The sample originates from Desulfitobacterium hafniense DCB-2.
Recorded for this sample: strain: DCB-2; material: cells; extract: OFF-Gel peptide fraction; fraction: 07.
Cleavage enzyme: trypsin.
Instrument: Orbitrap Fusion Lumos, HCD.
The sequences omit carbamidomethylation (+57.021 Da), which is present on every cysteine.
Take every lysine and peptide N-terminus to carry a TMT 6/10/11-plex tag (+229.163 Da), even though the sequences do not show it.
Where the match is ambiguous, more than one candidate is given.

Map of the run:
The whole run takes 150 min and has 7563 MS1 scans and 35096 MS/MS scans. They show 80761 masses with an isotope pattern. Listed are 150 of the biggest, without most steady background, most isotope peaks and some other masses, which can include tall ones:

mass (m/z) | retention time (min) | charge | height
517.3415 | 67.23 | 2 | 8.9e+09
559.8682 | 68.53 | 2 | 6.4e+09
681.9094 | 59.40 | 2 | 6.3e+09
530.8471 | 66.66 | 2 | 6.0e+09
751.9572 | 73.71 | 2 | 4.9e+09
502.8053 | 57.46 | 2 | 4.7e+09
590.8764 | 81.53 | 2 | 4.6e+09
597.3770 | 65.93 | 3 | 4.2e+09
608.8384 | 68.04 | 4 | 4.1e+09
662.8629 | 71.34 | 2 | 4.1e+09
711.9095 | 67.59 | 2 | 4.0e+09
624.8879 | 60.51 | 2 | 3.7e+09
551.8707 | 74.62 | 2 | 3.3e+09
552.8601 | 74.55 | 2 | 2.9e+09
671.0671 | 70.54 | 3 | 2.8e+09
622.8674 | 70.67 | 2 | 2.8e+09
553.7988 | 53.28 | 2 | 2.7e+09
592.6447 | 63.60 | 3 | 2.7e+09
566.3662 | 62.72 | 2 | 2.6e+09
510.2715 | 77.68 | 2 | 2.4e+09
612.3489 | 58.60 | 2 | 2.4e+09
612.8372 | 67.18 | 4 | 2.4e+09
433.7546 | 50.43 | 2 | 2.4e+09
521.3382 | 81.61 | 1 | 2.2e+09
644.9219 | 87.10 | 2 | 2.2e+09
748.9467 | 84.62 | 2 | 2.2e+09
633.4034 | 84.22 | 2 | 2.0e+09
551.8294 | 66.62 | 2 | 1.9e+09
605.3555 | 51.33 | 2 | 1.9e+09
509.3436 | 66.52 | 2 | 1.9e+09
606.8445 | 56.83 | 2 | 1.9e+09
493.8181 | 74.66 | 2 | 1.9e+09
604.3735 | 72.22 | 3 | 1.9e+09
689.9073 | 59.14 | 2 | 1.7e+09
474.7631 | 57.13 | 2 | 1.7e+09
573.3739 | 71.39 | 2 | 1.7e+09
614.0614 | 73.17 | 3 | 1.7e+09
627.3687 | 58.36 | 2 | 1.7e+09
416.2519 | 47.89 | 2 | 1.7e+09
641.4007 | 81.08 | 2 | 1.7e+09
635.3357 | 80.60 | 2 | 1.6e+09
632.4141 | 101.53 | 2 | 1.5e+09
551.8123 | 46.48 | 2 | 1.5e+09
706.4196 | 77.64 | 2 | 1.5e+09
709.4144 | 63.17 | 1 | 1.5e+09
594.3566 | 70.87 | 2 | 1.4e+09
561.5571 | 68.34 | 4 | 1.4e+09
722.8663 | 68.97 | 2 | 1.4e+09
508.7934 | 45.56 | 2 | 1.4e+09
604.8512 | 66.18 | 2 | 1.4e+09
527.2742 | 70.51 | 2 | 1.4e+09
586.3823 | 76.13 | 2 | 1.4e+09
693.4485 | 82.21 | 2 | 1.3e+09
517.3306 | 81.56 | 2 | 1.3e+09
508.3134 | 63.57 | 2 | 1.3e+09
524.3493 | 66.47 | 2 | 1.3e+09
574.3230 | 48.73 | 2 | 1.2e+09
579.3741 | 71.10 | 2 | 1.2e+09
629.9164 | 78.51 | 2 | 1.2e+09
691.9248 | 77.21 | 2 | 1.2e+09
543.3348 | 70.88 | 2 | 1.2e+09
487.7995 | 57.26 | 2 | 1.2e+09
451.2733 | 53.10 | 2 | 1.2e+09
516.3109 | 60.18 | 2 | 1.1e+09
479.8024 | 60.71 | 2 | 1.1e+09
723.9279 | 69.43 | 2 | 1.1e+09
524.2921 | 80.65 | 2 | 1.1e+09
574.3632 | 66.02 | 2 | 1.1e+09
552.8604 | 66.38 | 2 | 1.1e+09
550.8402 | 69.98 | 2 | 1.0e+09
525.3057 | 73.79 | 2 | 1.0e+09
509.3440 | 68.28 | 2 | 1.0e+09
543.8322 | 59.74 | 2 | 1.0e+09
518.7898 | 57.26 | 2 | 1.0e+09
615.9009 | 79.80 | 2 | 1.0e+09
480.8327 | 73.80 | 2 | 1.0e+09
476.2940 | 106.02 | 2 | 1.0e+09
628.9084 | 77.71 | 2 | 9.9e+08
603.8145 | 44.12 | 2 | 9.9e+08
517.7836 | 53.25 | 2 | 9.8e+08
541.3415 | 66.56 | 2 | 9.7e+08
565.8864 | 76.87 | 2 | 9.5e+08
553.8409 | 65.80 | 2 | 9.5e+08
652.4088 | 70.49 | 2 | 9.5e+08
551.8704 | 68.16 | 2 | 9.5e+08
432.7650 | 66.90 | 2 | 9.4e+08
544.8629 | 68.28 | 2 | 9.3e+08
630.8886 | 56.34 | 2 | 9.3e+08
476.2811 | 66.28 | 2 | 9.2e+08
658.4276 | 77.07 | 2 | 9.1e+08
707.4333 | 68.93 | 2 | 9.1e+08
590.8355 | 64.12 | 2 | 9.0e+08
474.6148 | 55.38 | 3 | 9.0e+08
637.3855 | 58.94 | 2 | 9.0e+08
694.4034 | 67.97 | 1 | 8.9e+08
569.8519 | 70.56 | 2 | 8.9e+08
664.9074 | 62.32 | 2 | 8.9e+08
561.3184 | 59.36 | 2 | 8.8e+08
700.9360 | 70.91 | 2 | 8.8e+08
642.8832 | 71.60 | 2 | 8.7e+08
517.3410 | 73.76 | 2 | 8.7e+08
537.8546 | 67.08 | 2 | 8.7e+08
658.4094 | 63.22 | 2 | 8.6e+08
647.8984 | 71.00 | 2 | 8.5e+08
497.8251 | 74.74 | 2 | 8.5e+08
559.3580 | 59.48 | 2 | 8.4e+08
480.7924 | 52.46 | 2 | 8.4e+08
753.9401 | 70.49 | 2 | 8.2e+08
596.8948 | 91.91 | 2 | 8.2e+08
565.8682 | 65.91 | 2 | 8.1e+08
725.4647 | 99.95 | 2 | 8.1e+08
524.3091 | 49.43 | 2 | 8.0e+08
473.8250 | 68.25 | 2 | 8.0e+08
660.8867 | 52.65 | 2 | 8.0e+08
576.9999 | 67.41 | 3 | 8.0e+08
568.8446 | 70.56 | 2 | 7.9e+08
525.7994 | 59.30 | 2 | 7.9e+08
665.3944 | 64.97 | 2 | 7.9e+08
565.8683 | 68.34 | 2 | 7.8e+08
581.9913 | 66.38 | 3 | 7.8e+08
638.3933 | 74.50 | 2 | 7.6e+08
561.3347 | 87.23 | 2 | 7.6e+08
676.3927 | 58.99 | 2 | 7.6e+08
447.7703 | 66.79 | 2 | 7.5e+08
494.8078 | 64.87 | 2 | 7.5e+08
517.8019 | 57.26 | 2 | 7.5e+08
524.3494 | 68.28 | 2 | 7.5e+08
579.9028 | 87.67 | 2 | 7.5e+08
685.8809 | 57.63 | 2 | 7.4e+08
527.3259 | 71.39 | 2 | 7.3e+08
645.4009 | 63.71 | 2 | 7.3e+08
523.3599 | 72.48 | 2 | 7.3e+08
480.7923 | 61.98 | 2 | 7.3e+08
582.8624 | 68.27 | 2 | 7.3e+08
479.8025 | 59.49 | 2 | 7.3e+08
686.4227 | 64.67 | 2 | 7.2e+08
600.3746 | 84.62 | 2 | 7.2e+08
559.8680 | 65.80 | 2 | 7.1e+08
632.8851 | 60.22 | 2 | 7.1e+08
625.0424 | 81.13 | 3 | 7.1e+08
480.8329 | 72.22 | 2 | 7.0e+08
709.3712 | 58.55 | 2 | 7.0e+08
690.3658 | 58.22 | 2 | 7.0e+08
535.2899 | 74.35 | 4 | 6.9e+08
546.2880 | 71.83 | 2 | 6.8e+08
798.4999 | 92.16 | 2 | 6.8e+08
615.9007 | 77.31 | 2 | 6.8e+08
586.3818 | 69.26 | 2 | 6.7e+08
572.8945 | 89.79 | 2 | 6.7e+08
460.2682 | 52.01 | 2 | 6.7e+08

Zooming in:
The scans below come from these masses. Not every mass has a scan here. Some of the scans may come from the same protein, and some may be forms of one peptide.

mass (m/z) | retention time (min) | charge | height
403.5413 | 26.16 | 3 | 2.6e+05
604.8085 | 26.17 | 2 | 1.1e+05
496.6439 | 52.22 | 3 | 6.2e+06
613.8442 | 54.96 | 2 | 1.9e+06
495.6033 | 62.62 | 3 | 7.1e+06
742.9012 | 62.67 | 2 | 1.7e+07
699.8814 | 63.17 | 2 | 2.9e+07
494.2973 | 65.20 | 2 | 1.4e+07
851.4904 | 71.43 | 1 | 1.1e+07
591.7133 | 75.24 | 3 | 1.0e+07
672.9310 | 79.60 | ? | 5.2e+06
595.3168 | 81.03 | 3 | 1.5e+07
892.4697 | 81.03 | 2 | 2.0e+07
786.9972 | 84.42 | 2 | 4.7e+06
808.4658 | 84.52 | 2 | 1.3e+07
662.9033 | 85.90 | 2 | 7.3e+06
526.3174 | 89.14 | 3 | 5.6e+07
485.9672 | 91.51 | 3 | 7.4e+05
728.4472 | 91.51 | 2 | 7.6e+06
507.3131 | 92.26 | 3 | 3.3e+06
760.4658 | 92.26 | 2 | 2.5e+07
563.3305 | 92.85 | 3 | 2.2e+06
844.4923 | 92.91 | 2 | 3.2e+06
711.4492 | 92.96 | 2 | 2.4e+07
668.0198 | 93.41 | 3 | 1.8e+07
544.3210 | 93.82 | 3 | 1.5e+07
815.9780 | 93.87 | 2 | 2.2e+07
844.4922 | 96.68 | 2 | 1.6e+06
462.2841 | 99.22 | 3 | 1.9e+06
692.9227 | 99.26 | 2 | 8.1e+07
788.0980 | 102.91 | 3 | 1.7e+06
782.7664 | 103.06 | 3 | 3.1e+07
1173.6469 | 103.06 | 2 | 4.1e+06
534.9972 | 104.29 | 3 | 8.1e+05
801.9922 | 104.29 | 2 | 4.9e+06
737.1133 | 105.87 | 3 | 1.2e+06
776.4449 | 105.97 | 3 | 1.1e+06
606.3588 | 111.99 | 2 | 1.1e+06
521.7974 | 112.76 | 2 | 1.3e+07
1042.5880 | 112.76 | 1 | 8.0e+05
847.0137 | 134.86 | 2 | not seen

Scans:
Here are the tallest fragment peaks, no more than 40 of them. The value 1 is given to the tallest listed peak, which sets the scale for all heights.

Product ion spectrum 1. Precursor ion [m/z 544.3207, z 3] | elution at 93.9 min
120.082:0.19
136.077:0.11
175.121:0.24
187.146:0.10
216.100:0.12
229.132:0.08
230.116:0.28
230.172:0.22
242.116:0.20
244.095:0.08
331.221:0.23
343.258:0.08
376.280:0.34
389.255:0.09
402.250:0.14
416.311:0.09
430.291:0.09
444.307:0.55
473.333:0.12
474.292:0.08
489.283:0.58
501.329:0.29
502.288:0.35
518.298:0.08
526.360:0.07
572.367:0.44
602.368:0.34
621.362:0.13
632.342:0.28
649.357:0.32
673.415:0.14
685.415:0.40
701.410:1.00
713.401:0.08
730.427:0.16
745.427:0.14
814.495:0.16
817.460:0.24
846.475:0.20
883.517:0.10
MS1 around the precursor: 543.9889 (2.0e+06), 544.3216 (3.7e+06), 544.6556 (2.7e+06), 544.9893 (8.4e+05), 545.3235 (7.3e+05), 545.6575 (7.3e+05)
Peak annotations: 175.121 y1, 216.100 internal-SQ, 229.132 y2-NH3, 230.116 internal-SAA, 230.172 cleaved tag, 343.258 b1, 402.250 y4, 430.291 b2, 473.333 a3, 489.283 y5, 501.329 b3, 572.367 b4, 602.368 y6, 673.415 a5, 701.410 b5, 713.401 y7-NH3, 730.427 y7, 814.495 b6, 817.460 y8, 883.517 b7-H2O
Potential peptides:
1. LSAAELSQISGVAR - 99%

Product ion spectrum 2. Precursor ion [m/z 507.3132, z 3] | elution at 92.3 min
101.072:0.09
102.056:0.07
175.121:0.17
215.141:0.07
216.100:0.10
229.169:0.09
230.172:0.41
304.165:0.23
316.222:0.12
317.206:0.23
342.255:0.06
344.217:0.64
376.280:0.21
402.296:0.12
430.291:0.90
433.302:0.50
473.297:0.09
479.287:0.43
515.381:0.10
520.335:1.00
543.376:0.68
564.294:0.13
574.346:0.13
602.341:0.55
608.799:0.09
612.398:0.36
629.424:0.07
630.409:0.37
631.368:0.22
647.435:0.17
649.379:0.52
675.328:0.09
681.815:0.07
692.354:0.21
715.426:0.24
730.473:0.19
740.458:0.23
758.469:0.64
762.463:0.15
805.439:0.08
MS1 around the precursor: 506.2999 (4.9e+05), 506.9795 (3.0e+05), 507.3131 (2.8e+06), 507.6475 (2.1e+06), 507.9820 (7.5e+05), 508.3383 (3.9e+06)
Peak annotations: 101.072 imm(Q), 102.056 imm(E), 216.100 internal-SQ, 230.172 cleaved tag, 317.206 b1, 376.280 y1, 402.296 a2, 430.291 b2, 433.302 y2, 515.381 a3, 520.335 y3, 543.376 b3, 612.398 b4-H2O, 630.409 b4, 631.368 y4-H2O, 649.379 y4, 730.473 a5, 740.458 b5-H2O, 758.469 b5, 762.463 y5
Potential peptides:
1. SLISQLESGK - 99%

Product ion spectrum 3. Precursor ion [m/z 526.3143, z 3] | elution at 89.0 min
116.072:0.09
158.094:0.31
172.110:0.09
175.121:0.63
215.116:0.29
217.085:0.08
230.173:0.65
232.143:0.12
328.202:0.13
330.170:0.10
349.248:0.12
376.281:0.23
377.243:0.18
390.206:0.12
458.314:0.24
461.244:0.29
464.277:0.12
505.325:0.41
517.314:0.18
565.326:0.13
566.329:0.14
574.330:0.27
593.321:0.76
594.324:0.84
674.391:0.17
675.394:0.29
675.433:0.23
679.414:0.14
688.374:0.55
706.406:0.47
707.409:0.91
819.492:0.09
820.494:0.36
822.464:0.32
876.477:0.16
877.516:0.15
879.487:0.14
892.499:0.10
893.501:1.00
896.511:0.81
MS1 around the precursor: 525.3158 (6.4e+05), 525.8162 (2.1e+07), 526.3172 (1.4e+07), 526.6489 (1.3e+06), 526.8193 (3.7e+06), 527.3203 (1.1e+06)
Peak annotations: 230.173 cleaved tag, 376.281 y1, 390.206 b1, 461.244 b2, 505.325 y2, 574.330 b3, 675.433 y4, 688.374 b4
Potential peptides:
1. CALNLTGIEK - 99%
Probably mixed in: FSELLGR (2+), giving 175.121 y1, 232.143 y2, 458.314 y4, 464.277 b2, 593.321 b3, 674.391 y6, 706.406 b4, 819.492 b5

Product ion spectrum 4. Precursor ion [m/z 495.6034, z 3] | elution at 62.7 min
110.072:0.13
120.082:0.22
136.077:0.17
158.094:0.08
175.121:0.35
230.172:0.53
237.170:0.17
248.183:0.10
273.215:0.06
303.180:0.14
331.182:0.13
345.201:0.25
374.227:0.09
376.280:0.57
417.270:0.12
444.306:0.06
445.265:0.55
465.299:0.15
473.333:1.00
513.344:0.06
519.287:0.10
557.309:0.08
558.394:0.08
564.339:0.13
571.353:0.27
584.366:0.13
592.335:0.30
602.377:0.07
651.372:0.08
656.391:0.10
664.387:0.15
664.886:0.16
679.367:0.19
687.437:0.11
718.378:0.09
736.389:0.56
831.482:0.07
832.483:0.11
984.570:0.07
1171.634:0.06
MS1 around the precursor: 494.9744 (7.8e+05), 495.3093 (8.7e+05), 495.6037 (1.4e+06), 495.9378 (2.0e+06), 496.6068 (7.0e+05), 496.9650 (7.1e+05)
Peak annotations: 120.082 imm(F), 230.172 cleaved tag, 237.170 y2^2+, 374.227 b2, 376.280 y1, 417.270 a3, 445.265 b3, 473.333 y2, 564.339 a4, 584.366 y3-H2O, 592.335 b4, 602.377 y3, 651.372 a5, 679.367 b5, 718.378 b6-H2O, 736.389 b6
Potential peptides:
1. SGAFSGM(ox)EPK - 99%

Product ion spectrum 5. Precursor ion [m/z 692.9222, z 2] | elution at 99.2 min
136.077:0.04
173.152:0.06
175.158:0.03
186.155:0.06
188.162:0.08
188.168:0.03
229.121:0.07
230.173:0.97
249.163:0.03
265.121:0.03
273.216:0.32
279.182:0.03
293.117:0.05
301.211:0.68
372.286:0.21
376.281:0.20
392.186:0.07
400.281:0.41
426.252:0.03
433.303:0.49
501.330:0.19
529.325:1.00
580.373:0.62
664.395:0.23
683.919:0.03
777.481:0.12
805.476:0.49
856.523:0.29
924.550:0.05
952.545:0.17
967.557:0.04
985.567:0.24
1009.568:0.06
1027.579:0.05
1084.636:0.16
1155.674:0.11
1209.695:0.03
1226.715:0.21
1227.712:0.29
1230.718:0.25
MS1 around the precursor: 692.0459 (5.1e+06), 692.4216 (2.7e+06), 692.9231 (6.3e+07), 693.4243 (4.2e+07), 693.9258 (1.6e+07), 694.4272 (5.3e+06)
Peak annotations: 136.077 imm(Y), 229.121 internal-VE, 230.173 cleaved tag, 265.121 internal-EY-CO, 273.216 a1, 293.117 internal-EY, 301.211 b1, 372.286 a2, 376.281 y1, 392.186 internal-VEY, 400.281 b2, 433.303 y2, 501.330 a3, 529.325 b3, 580.373 y3, 683.919 p-H2O^2+, 777.481 a5, 805.476 b5, 856.523 y5, 924.550 a6, 952.545 b6, 967.557 y6-H2O, 985.567 y6, 1009.568 b7, 1084.636 y7
Potential peptides:
1. AVEYLFGK - 99%

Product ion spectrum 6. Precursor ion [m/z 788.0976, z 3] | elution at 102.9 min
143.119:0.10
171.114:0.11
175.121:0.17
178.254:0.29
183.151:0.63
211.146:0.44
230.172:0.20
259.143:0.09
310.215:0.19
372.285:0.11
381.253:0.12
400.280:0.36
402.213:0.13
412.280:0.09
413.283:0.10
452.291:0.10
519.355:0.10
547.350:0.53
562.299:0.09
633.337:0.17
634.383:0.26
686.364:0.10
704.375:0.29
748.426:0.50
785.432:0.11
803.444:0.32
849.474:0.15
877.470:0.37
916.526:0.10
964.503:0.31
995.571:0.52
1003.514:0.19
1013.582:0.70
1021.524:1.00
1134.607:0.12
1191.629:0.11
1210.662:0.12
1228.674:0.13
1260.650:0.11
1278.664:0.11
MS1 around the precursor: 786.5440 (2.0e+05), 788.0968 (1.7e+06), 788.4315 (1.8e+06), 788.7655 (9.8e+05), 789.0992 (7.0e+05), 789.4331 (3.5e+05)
Peak annotations: no ion series assigned
Potential peptides: no peptide assigned

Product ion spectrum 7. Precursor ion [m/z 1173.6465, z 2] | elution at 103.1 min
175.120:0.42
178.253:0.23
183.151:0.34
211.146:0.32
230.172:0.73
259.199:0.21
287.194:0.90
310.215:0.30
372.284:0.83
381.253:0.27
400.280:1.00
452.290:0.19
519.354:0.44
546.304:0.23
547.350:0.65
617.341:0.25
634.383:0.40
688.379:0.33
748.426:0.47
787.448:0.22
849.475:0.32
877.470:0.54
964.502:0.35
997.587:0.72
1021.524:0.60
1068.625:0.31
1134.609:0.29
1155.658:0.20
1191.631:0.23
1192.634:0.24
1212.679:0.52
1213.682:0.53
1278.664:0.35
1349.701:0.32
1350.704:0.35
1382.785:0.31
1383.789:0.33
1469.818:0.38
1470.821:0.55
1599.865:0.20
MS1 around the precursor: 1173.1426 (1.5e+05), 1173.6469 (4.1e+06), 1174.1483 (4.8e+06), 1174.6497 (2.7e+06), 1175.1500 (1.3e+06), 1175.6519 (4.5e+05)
Peak annotations: 175.120 y1, 183.151 internal-PI-CO, 211.146 internal-PI, 230.172 cleaved tag, 259.199 a1, 287.194 b1, 310.215 internal-PIV, 372.284 a2, 381.253 internal-APIV, 400.280 b2, 452.290 internal-PIVAA, 519.354 a3, 546.304 y5, 547.350 b3, 617.341 y6, 634.383 b4, 688.379 y7, 748.426 b5, 787.448 y8, 849.475 a6, 877.470 b6, 964.502 b7, 997.587 y10, 1021.524 b8, 1068.625 y11, 1134.609 b9, 1155.658 y12, 1191.631 b10, 1192.634 b10 13C, 1212.679 y13, 1213.682 y13 13C, 1278.664 b11, 1349.701 b12, 1350.704 b12 13C, 1382.785 y15, 1383.789 y15 13C, 1469.818 y16, 1470.821 y16 13C
Potential peptides:
1. GLFSNESGLGSAPIVAAAAQTR - 99%

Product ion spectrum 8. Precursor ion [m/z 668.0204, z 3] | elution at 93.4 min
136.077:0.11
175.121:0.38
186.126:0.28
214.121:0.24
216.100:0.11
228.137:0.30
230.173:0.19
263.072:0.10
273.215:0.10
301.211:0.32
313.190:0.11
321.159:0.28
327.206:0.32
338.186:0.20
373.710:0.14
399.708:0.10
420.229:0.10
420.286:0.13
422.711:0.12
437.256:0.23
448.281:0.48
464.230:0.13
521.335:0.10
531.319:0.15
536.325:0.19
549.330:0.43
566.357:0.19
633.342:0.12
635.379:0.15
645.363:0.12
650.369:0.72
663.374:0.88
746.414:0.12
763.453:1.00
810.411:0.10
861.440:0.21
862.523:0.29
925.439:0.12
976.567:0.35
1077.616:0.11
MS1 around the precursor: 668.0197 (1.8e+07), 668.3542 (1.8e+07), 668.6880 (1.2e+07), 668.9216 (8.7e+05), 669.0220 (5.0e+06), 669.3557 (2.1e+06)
Peak annotations: 136.077 imm(Y), 175.121 y1, 186.126 internal-NV-CO, 214.121 internal-NV, 216.100 internal-TN, 228.137 internal-IN, 230.173 cleaved tag, 263.072 internal-M(ox)D, 273.215 a1, 301.211 b1, 313.190 internal-NVV, 321.159 y2-NH3, 327.206 internal-NVI, 338.186 y2, 420.229 y3-NH3, 420.286 a2, 437.256 y3, 448.281 b2, 521.335 a3, 531.319 b3-H2O, 536.325 y4, 549.330 b3, 633.342 y5-NH3, 635.379 a4, 645.363 b4-H2O, 650.369 y5, 663.374 b4, 746.414 b5-CH4SO, 763.453 y6, 810.411 b5, 861.440 b6-CH4SO, 862.523 y7, 925.439 b6, 976.567 y8, 1077.616 y9
Potential peptides:
1. AFTNM(ox)DTNVINVVYR - 99%

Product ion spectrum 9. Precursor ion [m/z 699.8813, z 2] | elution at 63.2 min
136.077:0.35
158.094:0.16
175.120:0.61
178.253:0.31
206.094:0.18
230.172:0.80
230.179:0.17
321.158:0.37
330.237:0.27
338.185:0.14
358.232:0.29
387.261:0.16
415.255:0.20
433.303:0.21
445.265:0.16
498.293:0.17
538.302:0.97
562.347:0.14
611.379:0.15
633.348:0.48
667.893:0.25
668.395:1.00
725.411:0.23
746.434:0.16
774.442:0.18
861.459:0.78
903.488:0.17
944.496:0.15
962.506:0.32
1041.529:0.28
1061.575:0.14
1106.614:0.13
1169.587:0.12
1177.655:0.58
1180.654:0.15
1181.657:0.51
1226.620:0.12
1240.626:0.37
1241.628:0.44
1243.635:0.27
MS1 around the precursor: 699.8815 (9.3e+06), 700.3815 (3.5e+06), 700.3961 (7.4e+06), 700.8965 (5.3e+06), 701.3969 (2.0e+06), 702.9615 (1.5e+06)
Peak annotations: 136.077 imm(Y), 158.094 y1-NH3, 175.120 y1, 230.172 cleaved tag, 321.158 y2-NH3, 330.237 a1, 338.185 y2, 358.232 b1, 445.265 b2, 538.302 y4, 633.348 b4, 746.434 b5, 861.459 b6, 944.496 b7-H2O, 962.506 b7, 1041.529 y9, 1061.575 b8
Potential peptides:
1. QSTSIDTVYR - 99%

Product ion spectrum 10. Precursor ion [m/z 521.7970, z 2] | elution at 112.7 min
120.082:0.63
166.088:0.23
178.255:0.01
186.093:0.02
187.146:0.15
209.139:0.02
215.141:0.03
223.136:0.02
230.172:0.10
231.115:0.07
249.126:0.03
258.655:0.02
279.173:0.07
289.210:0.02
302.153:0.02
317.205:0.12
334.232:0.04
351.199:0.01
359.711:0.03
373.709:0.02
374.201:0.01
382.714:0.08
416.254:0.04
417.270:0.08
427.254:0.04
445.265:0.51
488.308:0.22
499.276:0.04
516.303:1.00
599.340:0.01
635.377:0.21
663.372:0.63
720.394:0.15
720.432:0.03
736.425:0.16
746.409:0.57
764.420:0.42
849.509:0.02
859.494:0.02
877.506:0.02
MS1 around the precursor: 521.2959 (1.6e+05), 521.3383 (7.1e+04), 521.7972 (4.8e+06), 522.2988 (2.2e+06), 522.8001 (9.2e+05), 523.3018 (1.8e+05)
Peak annotations: 120.082 imm(F), 166.088 y1, 187.146 internal-TL-CO, 215.141 internal-TL, 230.172 cleaved tag, 231.115 internal-FT-H2O, 249.126 internal-FT, 279.173 y2, 289.210 a1, 317.205 b1, 417.270 a2, 427.254 b2-H2O, 445.265 b2, 488.308 a3, 499.276 b3-NH3, 516.303 b3, 635.377 a4, 663.372 b4, 736.425 a5, 746.409 b5-H2O, 764.420 b5, 849.509 a6, 859.494 b6-H2O, 877.506 b6
Potential peptides:
1. SQAFTLF - 99%

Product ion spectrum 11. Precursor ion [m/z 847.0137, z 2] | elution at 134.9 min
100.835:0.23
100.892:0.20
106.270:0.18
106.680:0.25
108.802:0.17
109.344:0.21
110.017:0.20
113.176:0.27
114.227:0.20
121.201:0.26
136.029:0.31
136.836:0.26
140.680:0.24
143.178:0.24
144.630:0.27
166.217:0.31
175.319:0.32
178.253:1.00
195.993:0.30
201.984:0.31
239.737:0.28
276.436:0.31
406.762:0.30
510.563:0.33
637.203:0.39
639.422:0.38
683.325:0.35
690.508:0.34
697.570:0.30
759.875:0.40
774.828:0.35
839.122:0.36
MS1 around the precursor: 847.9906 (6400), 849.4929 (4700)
Peak annotations: no ion series assigned
Potential peptides: unidentified

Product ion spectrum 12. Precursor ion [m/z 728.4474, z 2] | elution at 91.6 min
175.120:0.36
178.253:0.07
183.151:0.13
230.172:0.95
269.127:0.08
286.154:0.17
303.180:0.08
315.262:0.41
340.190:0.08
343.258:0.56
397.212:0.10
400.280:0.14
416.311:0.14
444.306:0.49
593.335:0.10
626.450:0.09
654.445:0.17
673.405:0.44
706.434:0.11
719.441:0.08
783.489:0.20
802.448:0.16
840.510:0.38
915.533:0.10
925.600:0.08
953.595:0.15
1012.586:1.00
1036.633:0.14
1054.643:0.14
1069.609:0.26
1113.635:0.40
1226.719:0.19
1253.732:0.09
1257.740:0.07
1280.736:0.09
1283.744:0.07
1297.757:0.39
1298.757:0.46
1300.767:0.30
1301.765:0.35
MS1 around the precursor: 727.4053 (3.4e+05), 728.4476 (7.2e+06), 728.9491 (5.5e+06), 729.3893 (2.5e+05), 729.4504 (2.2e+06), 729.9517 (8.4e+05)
Peak annotations: 175.120 y1, 230.172 cleaved tag, 286.154 y2-NH3, 303.180 y2, 315.262 a1, 340.190 internal-PIE, 343.258 b1, 397.212 internal-PIEG, 416.311 a2, 444.306 b2, 626.450 a4, 654.445 b4, 673.405 y6, 719.441 p-H2O^2+, 783.489 b5, 802.448 y7, 840.510 b6, 915.533 y8, 925.600 a7, 953.595 b7, 1012.586 y9, 1036.633 b8-H2O, 1054.643 b8, 1113.635 y10
Potential peptides:
1. LTPIEGLTVQR - 99%

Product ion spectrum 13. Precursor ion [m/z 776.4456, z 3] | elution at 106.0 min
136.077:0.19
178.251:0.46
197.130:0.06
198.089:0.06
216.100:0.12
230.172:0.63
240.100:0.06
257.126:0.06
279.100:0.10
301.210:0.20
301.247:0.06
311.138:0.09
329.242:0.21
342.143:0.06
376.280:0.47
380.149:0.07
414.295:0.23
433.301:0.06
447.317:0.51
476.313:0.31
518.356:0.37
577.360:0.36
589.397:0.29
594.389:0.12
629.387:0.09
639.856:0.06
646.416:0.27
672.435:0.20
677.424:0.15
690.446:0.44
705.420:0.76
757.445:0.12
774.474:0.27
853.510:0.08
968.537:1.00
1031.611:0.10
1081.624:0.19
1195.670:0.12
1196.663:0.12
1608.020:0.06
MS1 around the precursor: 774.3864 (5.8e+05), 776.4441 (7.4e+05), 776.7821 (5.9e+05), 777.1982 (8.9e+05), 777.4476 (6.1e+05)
Peak annotations: 136.077 imm(Y), 198.089 internal-NT-H2O, 216.100 internal-NT, 230.172 cleaved tag, 257.126 internal-QQ, 279.100 internal-YD, 301.247 a1, 329.242 b1, 376.280 y1, 380.149 internal-TYD, 447.317 y2, 476.313 b2, 518.356 y3, 589.397 b3, 629.387 y4-NH3, 646.416 y4, 672.435 b4-H2O, 690.446 b4, 757.445 y5-NH3, 774.474 y5, 853.510 b5, 968.537 b6, 1031.611 y8, 1081.624 b7, 1195.670 b8
Potential peptides:
1. VFLTYDLNTGSIQQAAK - 99%

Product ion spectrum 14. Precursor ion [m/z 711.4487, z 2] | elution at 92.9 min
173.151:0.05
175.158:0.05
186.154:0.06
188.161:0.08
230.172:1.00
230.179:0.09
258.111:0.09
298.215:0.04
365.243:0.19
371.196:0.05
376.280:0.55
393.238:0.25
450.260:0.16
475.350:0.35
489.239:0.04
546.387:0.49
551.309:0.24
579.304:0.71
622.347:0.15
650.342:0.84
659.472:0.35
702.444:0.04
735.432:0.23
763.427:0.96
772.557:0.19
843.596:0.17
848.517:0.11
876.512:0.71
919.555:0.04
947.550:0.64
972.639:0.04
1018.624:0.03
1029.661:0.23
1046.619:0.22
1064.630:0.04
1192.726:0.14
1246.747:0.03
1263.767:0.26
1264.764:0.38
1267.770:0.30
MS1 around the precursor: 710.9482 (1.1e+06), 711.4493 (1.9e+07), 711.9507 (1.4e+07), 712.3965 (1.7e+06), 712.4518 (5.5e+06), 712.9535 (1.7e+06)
Peak annotations: 230.172 cleaved tag, 258.111 internal-GEA, 298.215 internal-ALL, 365.243 a1, 371.196 internal-GEAL, 376.280 y1, 393.238 b1, 450.260 b2, 475.350 y2, 546.387 y3, 551.309 a3, 579.304 b3, 622.347 a4, 650.342 b4, 659.472 y4, 702.444 p-H2O^2+, 735.432 a5, 763.427 b5, 772.557 y5, 843.596 y6, 848.517 a6, 876.512 b6, 919.555 a7, 947.550 b7, 972.639 y7, 1018.624 a8, 1029.661 y8, 1046.619 b8
Potential peptides:
1. YGEALLAVK - 99%

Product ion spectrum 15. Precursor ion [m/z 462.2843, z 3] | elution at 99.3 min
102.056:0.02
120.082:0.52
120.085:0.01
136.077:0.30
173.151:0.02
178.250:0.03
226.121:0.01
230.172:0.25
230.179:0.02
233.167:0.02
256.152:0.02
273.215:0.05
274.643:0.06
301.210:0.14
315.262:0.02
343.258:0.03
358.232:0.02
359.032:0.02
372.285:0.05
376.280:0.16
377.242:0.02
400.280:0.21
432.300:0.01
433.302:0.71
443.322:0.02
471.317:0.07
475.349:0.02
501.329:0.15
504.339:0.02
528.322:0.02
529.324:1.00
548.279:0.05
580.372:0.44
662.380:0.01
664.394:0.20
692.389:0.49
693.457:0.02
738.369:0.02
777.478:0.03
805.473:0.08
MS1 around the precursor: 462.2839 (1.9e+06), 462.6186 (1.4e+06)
The same neutral mass as scan 5, in a different charge state and at about the same time. Shared peaks include that scan's b1, b2, b3, b5, y1, y2 and y3.
Peak annotations: 102.056 imm(E), 120.082 imm(F), 136.077 imm(Y), 230.172 cleaved tag, 273.215 a1, 301.210 b1, 372.285 a2, 376.280 y1, 400.280 b2, 433.302 y2, 501.329 a3, 529.324 b3, 580.372 y3, 664.394 a4, 692.389 b4, 693.457 y4, 777.478 a5, 805.473 b5
Potential peptides:
1. AVEYLFGK - 99%

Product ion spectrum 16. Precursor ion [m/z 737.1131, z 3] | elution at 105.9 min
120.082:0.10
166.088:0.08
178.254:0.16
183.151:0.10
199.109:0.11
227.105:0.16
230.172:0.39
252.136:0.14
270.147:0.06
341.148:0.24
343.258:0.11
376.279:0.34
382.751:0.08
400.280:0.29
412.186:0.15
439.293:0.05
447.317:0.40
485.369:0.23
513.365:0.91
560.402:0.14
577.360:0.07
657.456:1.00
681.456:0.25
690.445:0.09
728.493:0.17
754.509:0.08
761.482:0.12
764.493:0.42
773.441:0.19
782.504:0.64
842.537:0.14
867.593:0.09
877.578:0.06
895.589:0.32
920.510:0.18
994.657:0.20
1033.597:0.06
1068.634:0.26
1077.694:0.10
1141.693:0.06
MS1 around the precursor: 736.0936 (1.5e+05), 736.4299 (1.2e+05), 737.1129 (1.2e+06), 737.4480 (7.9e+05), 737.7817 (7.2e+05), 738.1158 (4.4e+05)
Peak annotations: 199.109 internal-PE-CO, 227.105 internal-PE, 230.172 cleaved tag, 252.136 internal-PAT-H2O, 270.147 internal-PAT, 341.148 internal-PEN, 343.258 b1, 376.279 y1, 400.280 b2, 412.186 internal-PENA, 447.317 y2, 485.369 a3, 513.365 b3, 560.402 y3, 657.456 y4, 681.456 b5, 728.493 y5, 754.509 a6, 764.493 b6-H2O, 782.504 b6, 842.537 y6, 867.593 a7, 877.578 b7-H2O, 895.589 b7, 994.657 b8, 1068.634 y8, 1077.694 b9-CH4SO, 1141.693 b9
Potential peptides:
1. IGIPATIVM(ox)PENAPLAK - 99%

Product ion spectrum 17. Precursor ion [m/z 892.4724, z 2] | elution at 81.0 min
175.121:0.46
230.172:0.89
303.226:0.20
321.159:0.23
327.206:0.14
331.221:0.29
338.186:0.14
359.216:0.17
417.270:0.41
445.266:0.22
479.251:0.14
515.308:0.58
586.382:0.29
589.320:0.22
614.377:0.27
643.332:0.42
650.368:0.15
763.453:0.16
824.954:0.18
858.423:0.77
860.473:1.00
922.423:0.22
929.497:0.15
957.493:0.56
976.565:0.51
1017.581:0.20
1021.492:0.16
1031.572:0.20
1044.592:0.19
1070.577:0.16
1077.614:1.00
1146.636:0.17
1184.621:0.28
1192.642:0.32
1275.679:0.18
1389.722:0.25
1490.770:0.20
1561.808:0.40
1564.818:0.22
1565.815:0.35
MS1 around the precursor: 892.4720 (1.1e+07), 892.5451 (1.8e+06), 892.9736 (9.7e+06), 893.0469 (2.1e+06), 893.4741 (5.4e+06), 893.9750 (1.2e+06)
Relative to scan 8, the neutral mass is about 218.11 Da lighter. Recurring here: that scan's y1, y2, y5, y6, y8 and y9. Moved by the same mass: that scan's b3 to 331.221 (b1 here), b4 to 445.266 (b2 here).
Peak annotations: 175.121 y1, 230.172 cleaved tag, 303.226 a1, 321.159 y2-NH3, 327.206 internal-NVI, 331.221 b1, 338.186 y2, 417.270 a2, 445.266 b2, 643.332 b4-CH4SO, 650.368 y5, 763.453 y6, 858.423 b6-CH4SO, 860.473 p-CH4SO^2+, 922.423 b6, 957.493 b7-CH4SO, 976.565 y8, 1021.492 b7, 1070.577 b8-CH4SO, 1077.614 y9, 1184.621 b9-CH4SO, 1192.642 y10, 1275.679 y11-CH4SO, 1389.722 y12-CH4SO
Potential peptides:
1. TNM(ox)DTNVINVVYR - 99%

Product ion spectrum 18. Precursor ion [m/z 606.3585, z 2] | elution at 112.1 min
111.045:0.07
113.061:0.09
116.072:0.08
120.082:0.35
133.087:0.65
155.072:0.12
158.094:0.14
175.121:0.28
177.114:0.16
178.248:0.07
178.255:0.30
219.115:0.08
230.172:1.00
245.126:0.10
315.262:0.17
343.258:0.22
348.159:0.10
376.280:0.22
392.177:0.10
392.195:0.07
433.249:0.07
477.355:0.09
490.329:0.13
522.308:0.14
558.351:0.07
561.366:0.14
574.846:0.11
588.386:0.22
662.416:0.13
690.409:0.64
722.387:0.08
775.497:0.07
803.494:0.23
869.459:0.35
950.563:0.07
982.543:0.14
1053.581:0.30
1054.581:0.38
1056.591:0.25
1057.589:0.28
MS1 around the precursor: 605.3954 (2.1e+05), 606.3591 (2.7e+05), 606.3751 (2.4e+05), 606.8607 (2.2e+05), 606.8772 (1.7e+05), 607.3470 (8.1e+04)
Peak annotations: 120.082 imm(F), 158.094 y1-NH3, 175.121 y1, 230.172 cleaved tag, 245.126 y2-NH3, 315.262 a1, 343.258 b1, 348.159 internal-FAE, 392.195 y3-NH3, 490.329 b2, 522.308 y4, 561.366 b3, 662.416 a4, 690.409 b4, 722.387 y6, 775.497 a5, 803.494 b5, 869.459 y7, 950.563 b6
Potential peptides:
1. IFAEIFSR - 99%

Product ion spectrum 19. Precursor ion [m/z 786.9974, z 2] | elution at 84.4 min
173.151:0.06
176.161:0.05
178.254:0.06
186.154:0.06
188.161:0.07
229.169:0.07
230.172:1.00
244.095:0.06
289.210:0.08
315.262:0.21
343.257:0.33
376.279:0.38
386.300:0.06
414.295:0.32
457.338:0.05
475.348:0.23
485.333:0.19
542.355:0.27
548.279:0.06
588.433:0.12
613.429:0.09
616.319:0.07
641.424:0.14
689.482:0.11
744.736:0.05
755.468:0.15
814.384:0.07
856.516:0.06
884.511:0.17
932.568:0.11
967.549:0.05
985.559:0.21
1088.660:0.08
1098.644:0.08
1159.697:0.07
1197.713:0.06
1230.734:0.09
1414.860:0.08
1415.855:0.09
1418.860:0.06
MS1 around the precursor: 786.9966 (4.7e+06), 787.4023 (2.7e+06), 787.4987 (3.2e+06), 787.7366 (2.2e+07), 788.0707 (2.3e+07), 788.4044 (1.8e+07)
Peak annotations: 230.172 cleaved tag, 244.095 internal-NE, 315.262 a1, 343.257 b1, 376.279 y1, 386.300 a2, 414.295 b2, 457.338 a3, 475.348 y2, 485.333 b3, 542.355 b4, 588.433 y3, 613.429 a5, 641.424 b5, 689.482 y4, 755.468 b6, 856.516 a7, 884.511 b7, 932.568 y6, 967.549 b8-H2O, 985.559 b8, 1088.660 y8, 1098.644 b9, 1159.697 y9, 1197.713 b10, 1230.734 y10
Potential peptides:
1. LAAGVNETIVK - 99%

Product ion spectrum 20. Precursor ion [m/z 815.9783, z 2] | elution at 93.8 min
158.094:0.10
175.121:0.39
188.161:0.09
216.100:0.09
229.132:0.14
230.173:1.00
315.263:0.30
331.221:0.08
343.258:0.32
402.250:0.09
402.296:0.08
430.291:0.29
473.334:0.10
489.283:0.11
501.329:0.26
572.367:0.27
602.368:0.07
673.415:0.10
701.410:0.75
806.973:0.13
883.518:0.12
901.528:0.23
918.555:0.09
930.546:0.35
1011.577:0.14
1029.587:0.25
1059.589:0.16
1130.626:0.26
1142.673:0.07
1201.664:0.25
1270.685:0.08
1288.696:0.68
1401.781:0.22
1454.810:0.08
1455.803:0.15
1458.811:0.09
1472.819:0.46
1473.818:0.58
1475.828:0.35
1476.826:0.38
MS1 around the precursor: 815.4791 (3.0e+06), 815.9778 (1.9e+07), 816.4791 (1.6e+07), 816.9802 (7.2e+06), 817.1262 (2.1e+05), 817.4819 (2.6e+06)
The same neutral mass as scan 1, at another charge and at about the same time. The peaks in common include scan 1's b2, b3, b4, b5, y1, y4, y5 and y6.
Peak annotations: 158.094 y1-NH3, 175.121 y1, 216.100 internal-SQ, 229.132 y2-NH3, 230.173 cleaved tag, 315.263 a1, 343.258 b1, 402.250 y4, 402.296 a2, 430.291 b2, 473.334 a3, 489.283 y5, 501.329 b3, 572.367 b4, 602.368 y6, 673.415 a5, 701.410 b5, 806.973 p-H2O^2+, 883.518 b7-H2O, 901.528 b7, 930.546 y9, 1011.577 b8-H2O, 1029.587 b8, 1059.589 y10, 1130.626 y11, 1142.673 b9, 1201.664 y12, 1270.685 y13-H2O, 1288.696 y13
Potential peptides:
1. LSAAELSQISGVAR - 99%

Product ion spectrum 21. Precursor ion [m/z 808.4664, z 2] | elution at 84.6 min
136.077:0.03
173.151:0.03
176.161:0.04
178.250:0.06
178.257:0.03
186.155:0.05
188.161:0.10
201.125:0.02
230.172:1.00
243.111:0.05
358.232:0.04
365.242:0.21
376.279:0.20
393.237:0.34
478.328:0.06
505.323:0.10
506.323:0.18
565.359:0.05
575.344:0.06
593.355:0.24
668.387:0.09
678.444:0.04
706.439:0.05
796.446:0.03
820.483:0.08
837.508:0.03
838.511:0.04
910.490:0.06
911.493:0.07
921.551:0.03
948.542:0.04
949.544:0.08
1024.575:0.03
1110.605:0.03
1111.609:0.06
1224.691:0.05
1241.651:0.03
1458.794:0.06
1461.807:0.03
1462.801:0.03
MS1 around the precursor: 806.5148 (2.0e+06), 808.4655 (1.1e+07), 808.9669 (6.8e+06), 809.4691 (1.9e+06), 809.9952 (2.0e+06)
Peak annotations: 136.077 imm(Y), 201.125 internal-LS, 230.172 cleaved tag, 243.111 internal-NQ, 365.242 a1, 376.279 y1, 393.237 b1, 478.328 a2, 505.323 y2, 506.323 b2, 565.359 a3, 575.344 b3-H2O, 593.355 b3, 668.387 y3, 678.444 a4, 706.439 b4, 796.446 y4, 820.483 b5, 910.490 y5, 948.542 b6, 1110.605 y7, 1111.609 b7
Potential peptides:
1. YLSINQYEK - 99%

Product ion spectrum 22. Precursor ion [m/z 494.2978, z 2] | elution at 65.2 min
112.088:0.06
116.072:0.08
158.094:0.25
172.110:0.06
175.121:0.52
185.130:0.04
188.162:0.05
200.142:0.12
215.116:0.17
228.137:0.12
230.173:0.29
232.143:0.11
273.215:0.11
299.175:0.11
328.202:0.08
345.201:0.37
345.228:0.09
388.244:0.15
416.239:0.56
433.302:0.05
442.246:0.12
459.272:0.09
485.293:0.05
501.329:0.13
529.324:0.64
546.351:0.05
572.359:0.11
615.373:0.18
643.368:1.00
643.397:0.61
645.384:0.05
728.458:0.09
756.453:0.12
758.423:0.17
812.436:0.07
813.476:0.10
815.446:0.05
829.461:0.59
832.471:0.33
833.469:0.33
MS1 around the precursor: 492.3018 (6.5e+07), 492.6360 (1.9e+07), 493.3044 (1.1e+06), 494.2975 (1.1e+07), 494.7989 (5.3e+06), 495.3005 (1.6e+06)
Peak annotations: 112.088 imm(R-NH3), 158.094 y1-NH3, 175.121 y1, 185.130 internal-AL, 200.142 internal-LN-CO, 215.116 y2-NH3, 228.137 internal-LN, 230.173 cleaved tag, 232.143 y2, 299.175 internal-ALN, 328.202 y3-NH3, 345.201 b1, 345.228 y3, 388.244 a2, 416.239 b2, 442.246 y4-NH3, 459.272 y4, 485.293 p-H2O^2+, 501.329 a3, 529.324 b3, 572.359 y5, 615.373 a4, 643.368 b4, 643.397 y6, 728.458 a5, 756.453 b5, 813.476 b6
Potential peptides:
1. DALNIGR - 99%

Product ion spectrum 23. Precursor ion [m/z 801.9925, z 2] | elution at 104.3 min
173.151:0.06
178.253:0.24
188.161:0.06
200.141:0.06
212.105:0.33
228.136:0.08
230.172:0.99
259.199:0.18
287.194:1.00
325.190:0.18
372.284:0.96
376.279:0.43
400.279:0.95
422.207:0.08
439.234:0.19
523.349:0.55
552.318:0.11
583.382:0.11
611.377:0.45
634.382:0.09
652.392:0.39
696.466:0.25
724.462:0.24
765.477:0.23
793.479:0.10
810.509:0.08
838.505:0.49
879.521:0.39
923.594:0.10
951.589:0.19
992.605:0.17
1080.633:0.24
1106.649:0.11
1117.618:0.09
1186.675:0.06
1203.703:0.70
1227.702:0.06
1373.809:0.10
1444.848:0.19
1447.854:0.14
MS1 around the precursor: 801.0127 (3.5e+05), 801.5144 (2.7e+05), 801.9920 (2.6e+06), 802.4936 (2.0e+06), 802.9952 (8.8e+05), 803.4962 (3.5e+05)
Peak annotations: 200.141 internal-NI-CO, 212.105 internal-PN, 228.136 internal-NI, 230.172 cleaved tag, 259.199 a1, 287.194 b1, 325.190 internal-LPN, 372.284 a2, 376.279 y1, 400.279 b2, 439.234 internal-PNIN, 523.349 y2, 552.318 internal-PNINI, 583.382 a4, 611.377 b4, 634.382 y3-H2O, 652.392 y3, 696.466 a5, 724.462 b5, 765.477 y4, 793.479 p-NH3^2+, 810.509 a6, 838.505 b6, 879.521 y5, 923.594 a7, 951.589 b7, 992.605 y6, 1080.633 b8, 1106.649 y7, 1186.675 y8-NH3, 1203.703 y8, 1227.702 b9
Potential peptides:
1. GLPNINIEFK - 99%

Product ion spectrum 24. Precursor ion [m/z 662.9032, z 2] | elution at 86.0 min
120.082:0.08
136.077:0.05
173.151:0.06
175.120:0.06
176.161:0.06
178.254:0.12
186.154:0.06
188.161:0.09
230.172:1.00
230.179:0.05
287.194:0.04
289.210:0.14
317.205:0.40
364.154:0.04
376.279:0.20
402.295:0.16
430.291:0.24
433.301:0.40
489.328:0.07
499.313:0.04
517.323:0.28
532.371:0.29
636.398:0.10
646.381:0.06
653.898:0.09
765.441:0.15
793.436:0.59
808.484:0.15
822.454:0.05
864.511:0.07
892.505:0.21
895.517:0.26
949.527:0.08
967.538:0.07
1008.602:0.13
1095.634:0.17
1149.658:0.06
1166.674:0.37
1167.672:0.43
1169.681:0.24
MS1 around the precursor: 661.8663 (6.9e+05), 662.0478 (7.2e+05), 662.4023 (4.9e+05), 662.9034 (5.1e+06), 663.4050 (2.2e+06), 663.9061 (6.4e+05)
Peak annotations: 120.082 imm(F), 230.172 cleaved tag, 289.210 a1, 317.205 b1, 364.154 internal-SFE, 376.279 y1, 402.295 a2, 430.291 b2, 433.301 y2, 489.328 a3, 499.313 b3-H2O, 517.323 b3, 532.371 y3, 646.381 b4-H2O, 653.898 p-H2O^2+, 765.441 a5, 793.436 b5, 808.484 y5, 864.511 a6, 892.505 b6, 895.517 y6, 949.527 b7, 1008.602 y7
Potential peptides:
1. SLSFEVGK - 99%

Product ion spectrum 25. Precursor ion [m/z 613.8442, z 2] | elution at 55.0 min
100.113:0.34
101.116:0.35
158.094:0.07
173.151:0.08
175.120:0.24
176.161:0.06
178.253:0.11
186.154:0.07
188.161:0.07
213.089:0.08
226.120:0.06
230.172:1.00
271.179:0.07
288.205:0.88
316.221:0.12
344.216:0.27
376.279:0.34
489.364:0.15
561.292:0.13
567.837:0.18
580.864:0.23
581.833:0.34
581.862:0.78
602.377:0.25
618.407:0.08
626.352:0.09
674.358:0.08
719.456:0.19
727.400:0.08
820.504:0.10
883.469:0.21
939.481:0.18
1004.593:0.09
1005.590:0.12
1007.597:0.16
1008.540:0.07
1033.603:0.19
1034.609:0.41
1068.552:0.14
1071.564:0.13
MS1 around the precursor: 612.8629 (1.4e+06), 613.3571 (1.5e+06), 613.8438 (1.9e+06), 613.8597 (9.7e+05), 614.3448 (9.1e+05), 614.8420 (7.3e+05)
Peak annotations: 158.094 y1-NH3, 175.120 y1, 230.172 cleaved tag, 271.179 y2-NH3, 288.205 y2, 316.221 a1, 344.216 b1, 626.352 b4, 727.400 b5, 883.469 y8, 939.481 b7
Potential peptides:
1. NPQGTPDLR - 99%

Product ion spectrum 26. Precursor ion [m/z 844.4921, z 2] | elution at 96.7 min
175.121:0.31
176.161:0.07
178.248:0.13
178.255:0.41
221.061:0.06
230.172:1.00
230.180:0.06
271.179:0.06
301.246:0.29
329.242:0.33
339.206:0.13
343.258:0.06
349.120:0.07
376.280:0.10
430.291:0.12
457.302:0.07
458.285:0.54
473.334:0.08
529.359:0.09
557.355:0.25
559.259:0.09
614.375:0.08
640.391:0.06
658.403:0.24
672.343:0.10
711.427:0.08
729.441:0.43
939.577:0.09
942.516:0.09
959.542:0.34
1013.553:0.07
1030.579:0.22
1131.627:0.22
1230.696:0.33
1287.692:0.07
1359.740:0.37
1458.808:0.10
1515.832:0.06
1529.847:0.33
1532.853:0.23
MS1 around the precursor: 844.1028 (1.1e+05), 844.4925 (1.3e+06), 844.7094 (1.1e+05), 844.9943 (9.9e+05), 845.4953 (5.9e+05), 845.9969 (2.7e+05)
Peak annotations: 175.121 y1, 221.061 internal-GM(diox), 230.172 cleaved tag, 271.179 y2-NH3, 301.246 a1, 329.242 b1, 339.206 internal-PLQ, 349.120 internal-QGM(diox), 430.291 a2, 458.285 b2, 529.359 a3, 557.355 b3, 559.259 internal-PLQGM(diox), 640.391 b4-H2O, 658.403 b4, 672.343 internal-PLQGM(diox)I, 711.427 b5-H2O, 729.441 b5, 939.577 b7, 942.516 y8-NH3, 959.542 y8, 1013.553 y9-NH3, 1030.579 y9, 1131.627 y10, 1230.696 y11, 1287.692 b10, 1359.740 y12
Potential peptides:
1. VEVTAPLQGM(diox)ILR - 85%

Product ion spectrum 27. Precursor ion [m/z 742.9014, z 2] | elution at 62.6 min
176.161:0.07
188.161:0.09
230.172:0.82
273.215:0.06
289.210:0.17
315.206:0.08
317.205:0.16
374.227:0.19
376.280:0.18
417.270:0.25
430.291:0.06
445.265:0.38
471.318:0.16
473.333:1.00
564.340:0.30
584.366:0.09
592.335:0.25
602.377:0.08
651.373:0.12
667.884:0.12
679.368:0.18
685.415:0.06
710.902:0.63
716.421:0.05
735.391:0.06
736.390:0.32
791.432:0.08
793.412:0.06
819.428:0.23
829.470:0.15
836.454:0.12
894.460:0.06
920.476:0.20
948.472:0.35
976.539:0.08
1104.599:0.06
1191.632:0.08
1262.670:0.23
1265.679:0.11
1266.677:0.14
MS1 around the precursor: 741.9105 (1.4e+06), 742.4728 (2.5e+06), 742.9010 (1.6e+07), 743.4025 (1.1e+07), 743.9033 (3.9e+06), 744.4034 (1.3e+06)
Same neutral mass as scan 4, in a different charge state and at about the same time. The peaks in common include that scan's b2, b3, b4, b5, b6, y1, y2 and y3.
Peak annotations: 230.172 cleaved tag, 289.210 a1, 317.205 b1, 374.227 b2, 376.280 y1, 417.270 a3, 445.265 b3, 473.333 y2, 564.340 a4, 584.366 y3-H2O, 592.335 b4, 602.377 y3, 651.373 a5, 679.368 b5, 685.415 y4-CH4SO, 710.902 p-CH4SO^2+, 736.390 b6, 819.428 b7-CH4SO, 829.470 y6-CH4SO, 948.472 b8-CH4SO, 976.539 y7-CH4SO, 1104.599 y9-CH4SO
Potential peptides:
1. SGAFSGM(ox)EPK - 99%

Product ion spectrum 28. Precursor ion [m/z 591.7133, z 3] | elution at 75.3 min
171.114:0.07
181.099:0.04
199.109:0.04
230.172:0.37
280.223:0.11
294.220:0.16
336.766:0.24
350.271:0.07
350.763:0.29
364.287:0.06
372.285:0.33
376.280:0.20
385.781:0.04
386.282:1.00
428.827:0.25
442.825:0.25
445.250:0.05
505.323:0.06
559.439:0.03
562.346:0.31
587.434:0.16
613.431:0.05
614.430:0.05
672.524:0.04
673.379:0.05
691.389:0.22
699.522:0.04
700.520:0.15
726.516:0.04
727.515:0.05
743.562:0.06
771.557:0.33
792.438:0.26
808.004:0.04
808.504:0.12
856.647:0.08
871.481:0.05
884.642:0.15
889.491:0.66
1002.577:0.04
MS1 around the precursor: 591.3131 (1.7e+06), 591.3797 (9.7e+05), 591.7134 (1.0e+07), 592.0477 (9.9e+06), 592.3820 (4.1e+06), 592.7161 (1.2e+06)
Peak annotations: 171.114 internal-PT-CO, 181.099 internal-PT-H2O, 199.109 internal-PT, 230.172 cleaved tag, 294.220 b1^2+, 350.763 b2^2+, 376.280 y1, 386.282 b3^2+, 442.825 b4^2+, 445.250 y6^2+, 505.323 y2, 559.439 a1, 562.346 y3, 587.434 b1, 672.524 a2, 673.379 y4-H2O, 691.389 y4, 700.520 b2, 743.562 a3, 771.557 b3, 792.438 y5, 856.647 a4, 871.481 y6-H2O, 884.642 b4, 889.491 y6, 1002.577 y7
Potential peptides:
1. KIAIPTEGEK - 99%

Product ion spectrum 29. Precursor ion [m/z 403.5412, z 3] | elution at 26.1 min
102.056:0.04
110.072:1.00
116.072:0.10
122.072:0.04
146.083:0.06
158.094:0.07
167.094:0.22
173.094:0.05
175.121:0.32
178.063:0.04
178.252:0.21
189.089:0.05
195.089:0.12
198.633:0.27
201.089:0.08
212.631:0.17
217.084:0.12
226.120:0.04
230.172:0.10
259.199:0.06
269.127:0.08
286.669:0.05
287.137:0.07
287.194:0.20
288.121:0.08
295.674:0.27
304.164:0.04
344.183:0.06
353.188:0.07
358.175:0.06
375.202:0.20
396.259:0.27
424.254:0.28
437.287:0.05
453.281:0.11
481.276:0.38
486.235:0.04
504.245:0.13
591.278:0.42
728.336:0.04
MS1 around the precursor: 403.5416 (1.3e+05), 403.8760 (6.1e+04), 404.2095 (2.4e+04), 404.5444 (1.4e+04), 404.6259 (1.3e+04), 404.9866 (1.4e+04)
Peak annotations: 102.056 imm(E), 110.072 imm(H), 158.094 y1-NH3, 167.094 internal-HG-CO, 173.094 internal-EA-CO, 175.121 y1, 189.089 internal-SE-CO, 195.089 internal-HG, 201.089 internal-EA, 212.631 b2^2+, 217.084 internal-SE, 230.172 cleaved tag, 259.199 a1, 287.137 y2-NH3, 287.194 b1, 288.121 internal-SEA, 304.164 y2, 344.183 b5-H2O^2+, 353.188 b5^2+, 358.175 y3-NH3, 375.202 y3, 396.259 a2, 424.254 b2, 453.281 a3, 481.276 b3, 486.235 y4-H2O, 504.245 y4, 591.278 y5, 728.336 y6
Potential peptides:
1. GHGHSEAER - 99%

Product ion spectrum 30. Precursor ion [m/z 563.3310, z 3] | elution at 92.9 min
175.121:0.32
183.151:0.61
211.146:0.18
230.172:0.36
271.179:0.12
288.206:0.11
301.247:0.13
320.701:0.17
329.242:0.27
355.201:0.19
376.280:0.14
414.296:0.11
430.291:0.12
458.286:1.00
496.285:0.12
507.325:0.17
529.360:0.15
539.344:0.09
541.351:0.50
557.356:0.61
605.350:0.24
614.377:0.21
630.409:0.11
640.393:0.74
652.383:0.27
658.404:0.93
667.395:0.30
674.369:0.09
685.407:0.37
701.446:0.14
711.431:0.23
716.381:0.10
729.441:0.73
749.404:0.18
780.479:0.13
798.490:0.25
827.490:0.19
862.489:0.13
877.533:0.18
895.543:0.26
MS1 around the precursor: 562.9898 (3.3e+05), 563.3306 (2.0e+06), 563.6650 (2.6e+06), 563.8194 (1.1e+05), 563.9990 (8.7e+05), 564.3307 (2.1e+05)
Same neutral mass as scan 26, in a different charge state, but 4 min earlier. The peaks in common include scan 26's b1, b2, b3, b4, b5 and y1.
Peak annotations: 175.121 y1, 183.151 internal-PL-CO, 211.146 internal-PL, 230.172 cleaved tag, 271.179 y2-NH3, 288.206 y2, 301.247 a1, 329.242 b1, 430.291 a2, 458.286 b2, 529.360 a3, 539.344 b3-H2O, 557.356 b3, 630.409 a4, 640.393 b4-H2O, 658.404 b4, 701.446 a5, 711.431 b5-H2O, 729.441 b5, 749.404 y6, 862.489 y7
Potential peptides:
1. VEVTAPLQGM(diox)ILR - 85%

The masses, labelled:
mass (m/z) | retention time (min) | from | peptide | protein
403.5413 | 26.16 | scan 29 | GHGHSEAER | Acylglycerol lipase (B8G1R8)
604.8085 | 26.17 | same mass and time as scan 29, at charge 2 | GHGHSEAER | Acylglycerol lipase (B8G1R8)
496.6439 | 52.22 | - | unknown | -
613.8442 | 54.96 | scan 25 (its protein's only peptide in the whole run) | NPQGTPDLR | Methyltransferase type 11 (B8G0A4) (rests on one peptide)
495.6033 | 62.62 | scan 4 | SGAFSGM(ox)EPK | Selenocysteine-specific elongation factor (B8FUK1)
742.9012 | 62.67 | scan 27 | SGAFSGM(ox)EPK | Selenocysteine-specific elongation factor (B8FUK1)
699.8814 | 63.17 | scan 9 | QSTSIDTVYR | Transcriptional regulator, XRE family (B8FVP4)
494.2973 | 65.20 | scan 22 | DALNIGR | Selenocysteine-specific elongation factor (B8FUK1)
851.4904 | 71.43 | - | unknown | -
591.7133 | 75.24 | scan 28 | KIAIPTEGEK | Dinitrogenase iron-molybdenum cofactor biosynthesis protein (B8FWH1)
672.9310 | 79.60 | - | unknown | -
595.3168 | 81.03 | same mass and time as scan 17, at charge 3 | TNM(ox)DTNVINVVYR | hpf
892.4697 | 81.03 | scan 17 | TNM(ox)DTNVINVVYR | hpf
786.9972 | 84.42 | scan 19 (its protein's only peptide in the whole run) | LAAGVNETIVK | CoA-substrate-specific enzyme activase (B8FVK1) (rests on one peptide)
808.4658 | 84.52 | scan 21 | YLSINQYEK | Selenocysteine-specific elongation factor (B8FUK1)
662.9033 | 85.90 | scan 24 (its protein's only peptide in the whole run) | SLSFEVGK | Undecaprenyl-phosphate glucose phosphotransferase (B8FWH9) (rests on one peptide)
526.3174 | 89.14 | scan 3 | CALNLTGIEK | Selenocysteine-specific elongation factor (B8FUK1)
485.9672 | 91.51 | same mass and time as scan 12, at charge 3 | LTPIEGLTVQR | PDZ domain-containing protein (B8G2Q0)
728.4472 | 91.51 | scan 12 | LTPIEGLTVQR | PDZ domain-containing protein (B8G2Q0)
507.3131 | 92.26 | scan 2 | SLISQLESGK | Transcriptional regulator, XRE family (B8FVP4)
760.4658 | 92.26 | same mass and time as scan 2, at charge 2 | SLISQLESGK | Transcriptional regulator, XRE family (B8FVP4)
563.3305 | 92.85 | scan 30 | VEVTAPLQGM(diox)ILR | hpf
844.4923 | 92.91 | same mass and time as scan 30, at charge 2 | VEVTAPLQGM(diox)ILR | hpf
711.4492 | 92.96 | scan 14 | YGEALLAVK | Amino acid carrier protein (B8G0E2)
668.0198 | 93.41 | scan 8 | AFTNM(ox)DTNVINVVYR | hpf
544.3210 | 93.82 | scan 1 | LSAAELSQISGVAR | Transcriptional regulator, XRE family (B8FVP4)
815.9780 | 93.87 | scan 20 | LSAAELSQISGVAR | Transcriptional regulator, XRE family (B8FVP4)
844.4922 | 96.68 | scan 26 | VEVTAPLQGM(diox)ILR | hpf
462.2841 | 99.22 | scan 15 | AVEYLFGK | Amino acid carrier protein (B8G0E2)
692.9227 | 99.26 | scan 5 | AVEYLFGK | Amino acid carrier protein (B8G0E2)
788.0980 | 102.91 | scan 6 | unknown | -
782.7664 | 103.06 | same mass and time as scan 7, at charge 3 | GLFSNESGLGSAPIVAAAAQTR | Amino acid carrier protein (B8G0E2)
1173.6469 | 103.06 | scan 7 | GLFSNESGLGSAPIVAAAAQTR | Amino acid carrier protein (B8G0E2)
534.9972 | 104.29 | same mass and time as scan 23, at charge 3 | GLPNINIEFK | Phage-like element pbsx protein XkdK (B8FZ46)
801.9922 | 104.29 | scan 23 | GLPNINIEFK | Phage-like element pbsx protein XkdK (B8FZ46)
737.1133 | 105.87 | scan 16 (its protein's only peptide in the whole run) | IGIPATIVM(ox)PENAPLAK | threonine ammonia-lyase (B8FZR5) (rests on one peptide)
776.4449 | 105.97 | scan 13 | VFLTYDLNTGSIQQAAK | Selenocysteine-specific elongation factor (B8FUK1)
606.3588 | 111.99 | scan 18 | IFAEIFSR | Acylglycerol lipase (B8G1R8)
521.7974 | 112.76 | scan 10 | SQAFTLF | Dinitrogenase iron-molybdenum cofactor biosynthesis protein (B8FWH1)
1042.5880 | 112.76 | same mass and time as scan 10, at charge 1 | SQAFTLF | Dinitrogenase iron-molybdenum cofactor biosynthesis protein (B8FWH1)
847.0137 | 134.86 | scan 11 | unknown | -

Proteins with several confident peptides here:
- Scans 1, 2, 9 and 20: 3 peptides of Transcriptional regulator, XRE family (Dhaf_4441, B8FVP4). These scans cover residues 17-40 and 42-51 of its 123 residues.
- Scans 3, 4, 13, 21, 22 and 27: 5 peptides of Selenocysteine-specific elongation factor (Dhaf_4266, B8FUK1). These scans cover residues 242-251, 432-440, 469-478, 523-539 and 599-605 of its 634 residues.
- Scans 5, 7, 14 and 15: 3 peptides of Amino acid carrier protein (Dhaf_4884, B8G0E2). These scans cover residues 109-117, 269-290 and 375-382 of its 460 residues.
- Scans 8, 17, 26 and 30: 3 peptides of Ribosome hibernation promoting factor (hpf, B8FYZ1). These scans cover residues 50-62 and 148-162 of its 175 residues.
- Scans 10 and 28: 2 peptides of Dinitrogenase iron-molybdenum cofactor biosynthesis protein (Dhaf_2758, B8FWH1). These scans cover residues 4-13 and 21-27 of its 132 residues.
- Scans 18 and 29: 2 peptides of Acylglycerol lipase (Dhaf_0374, B8G1R8). These scans cover residues 64-72 and 234-241 of its 279 residues.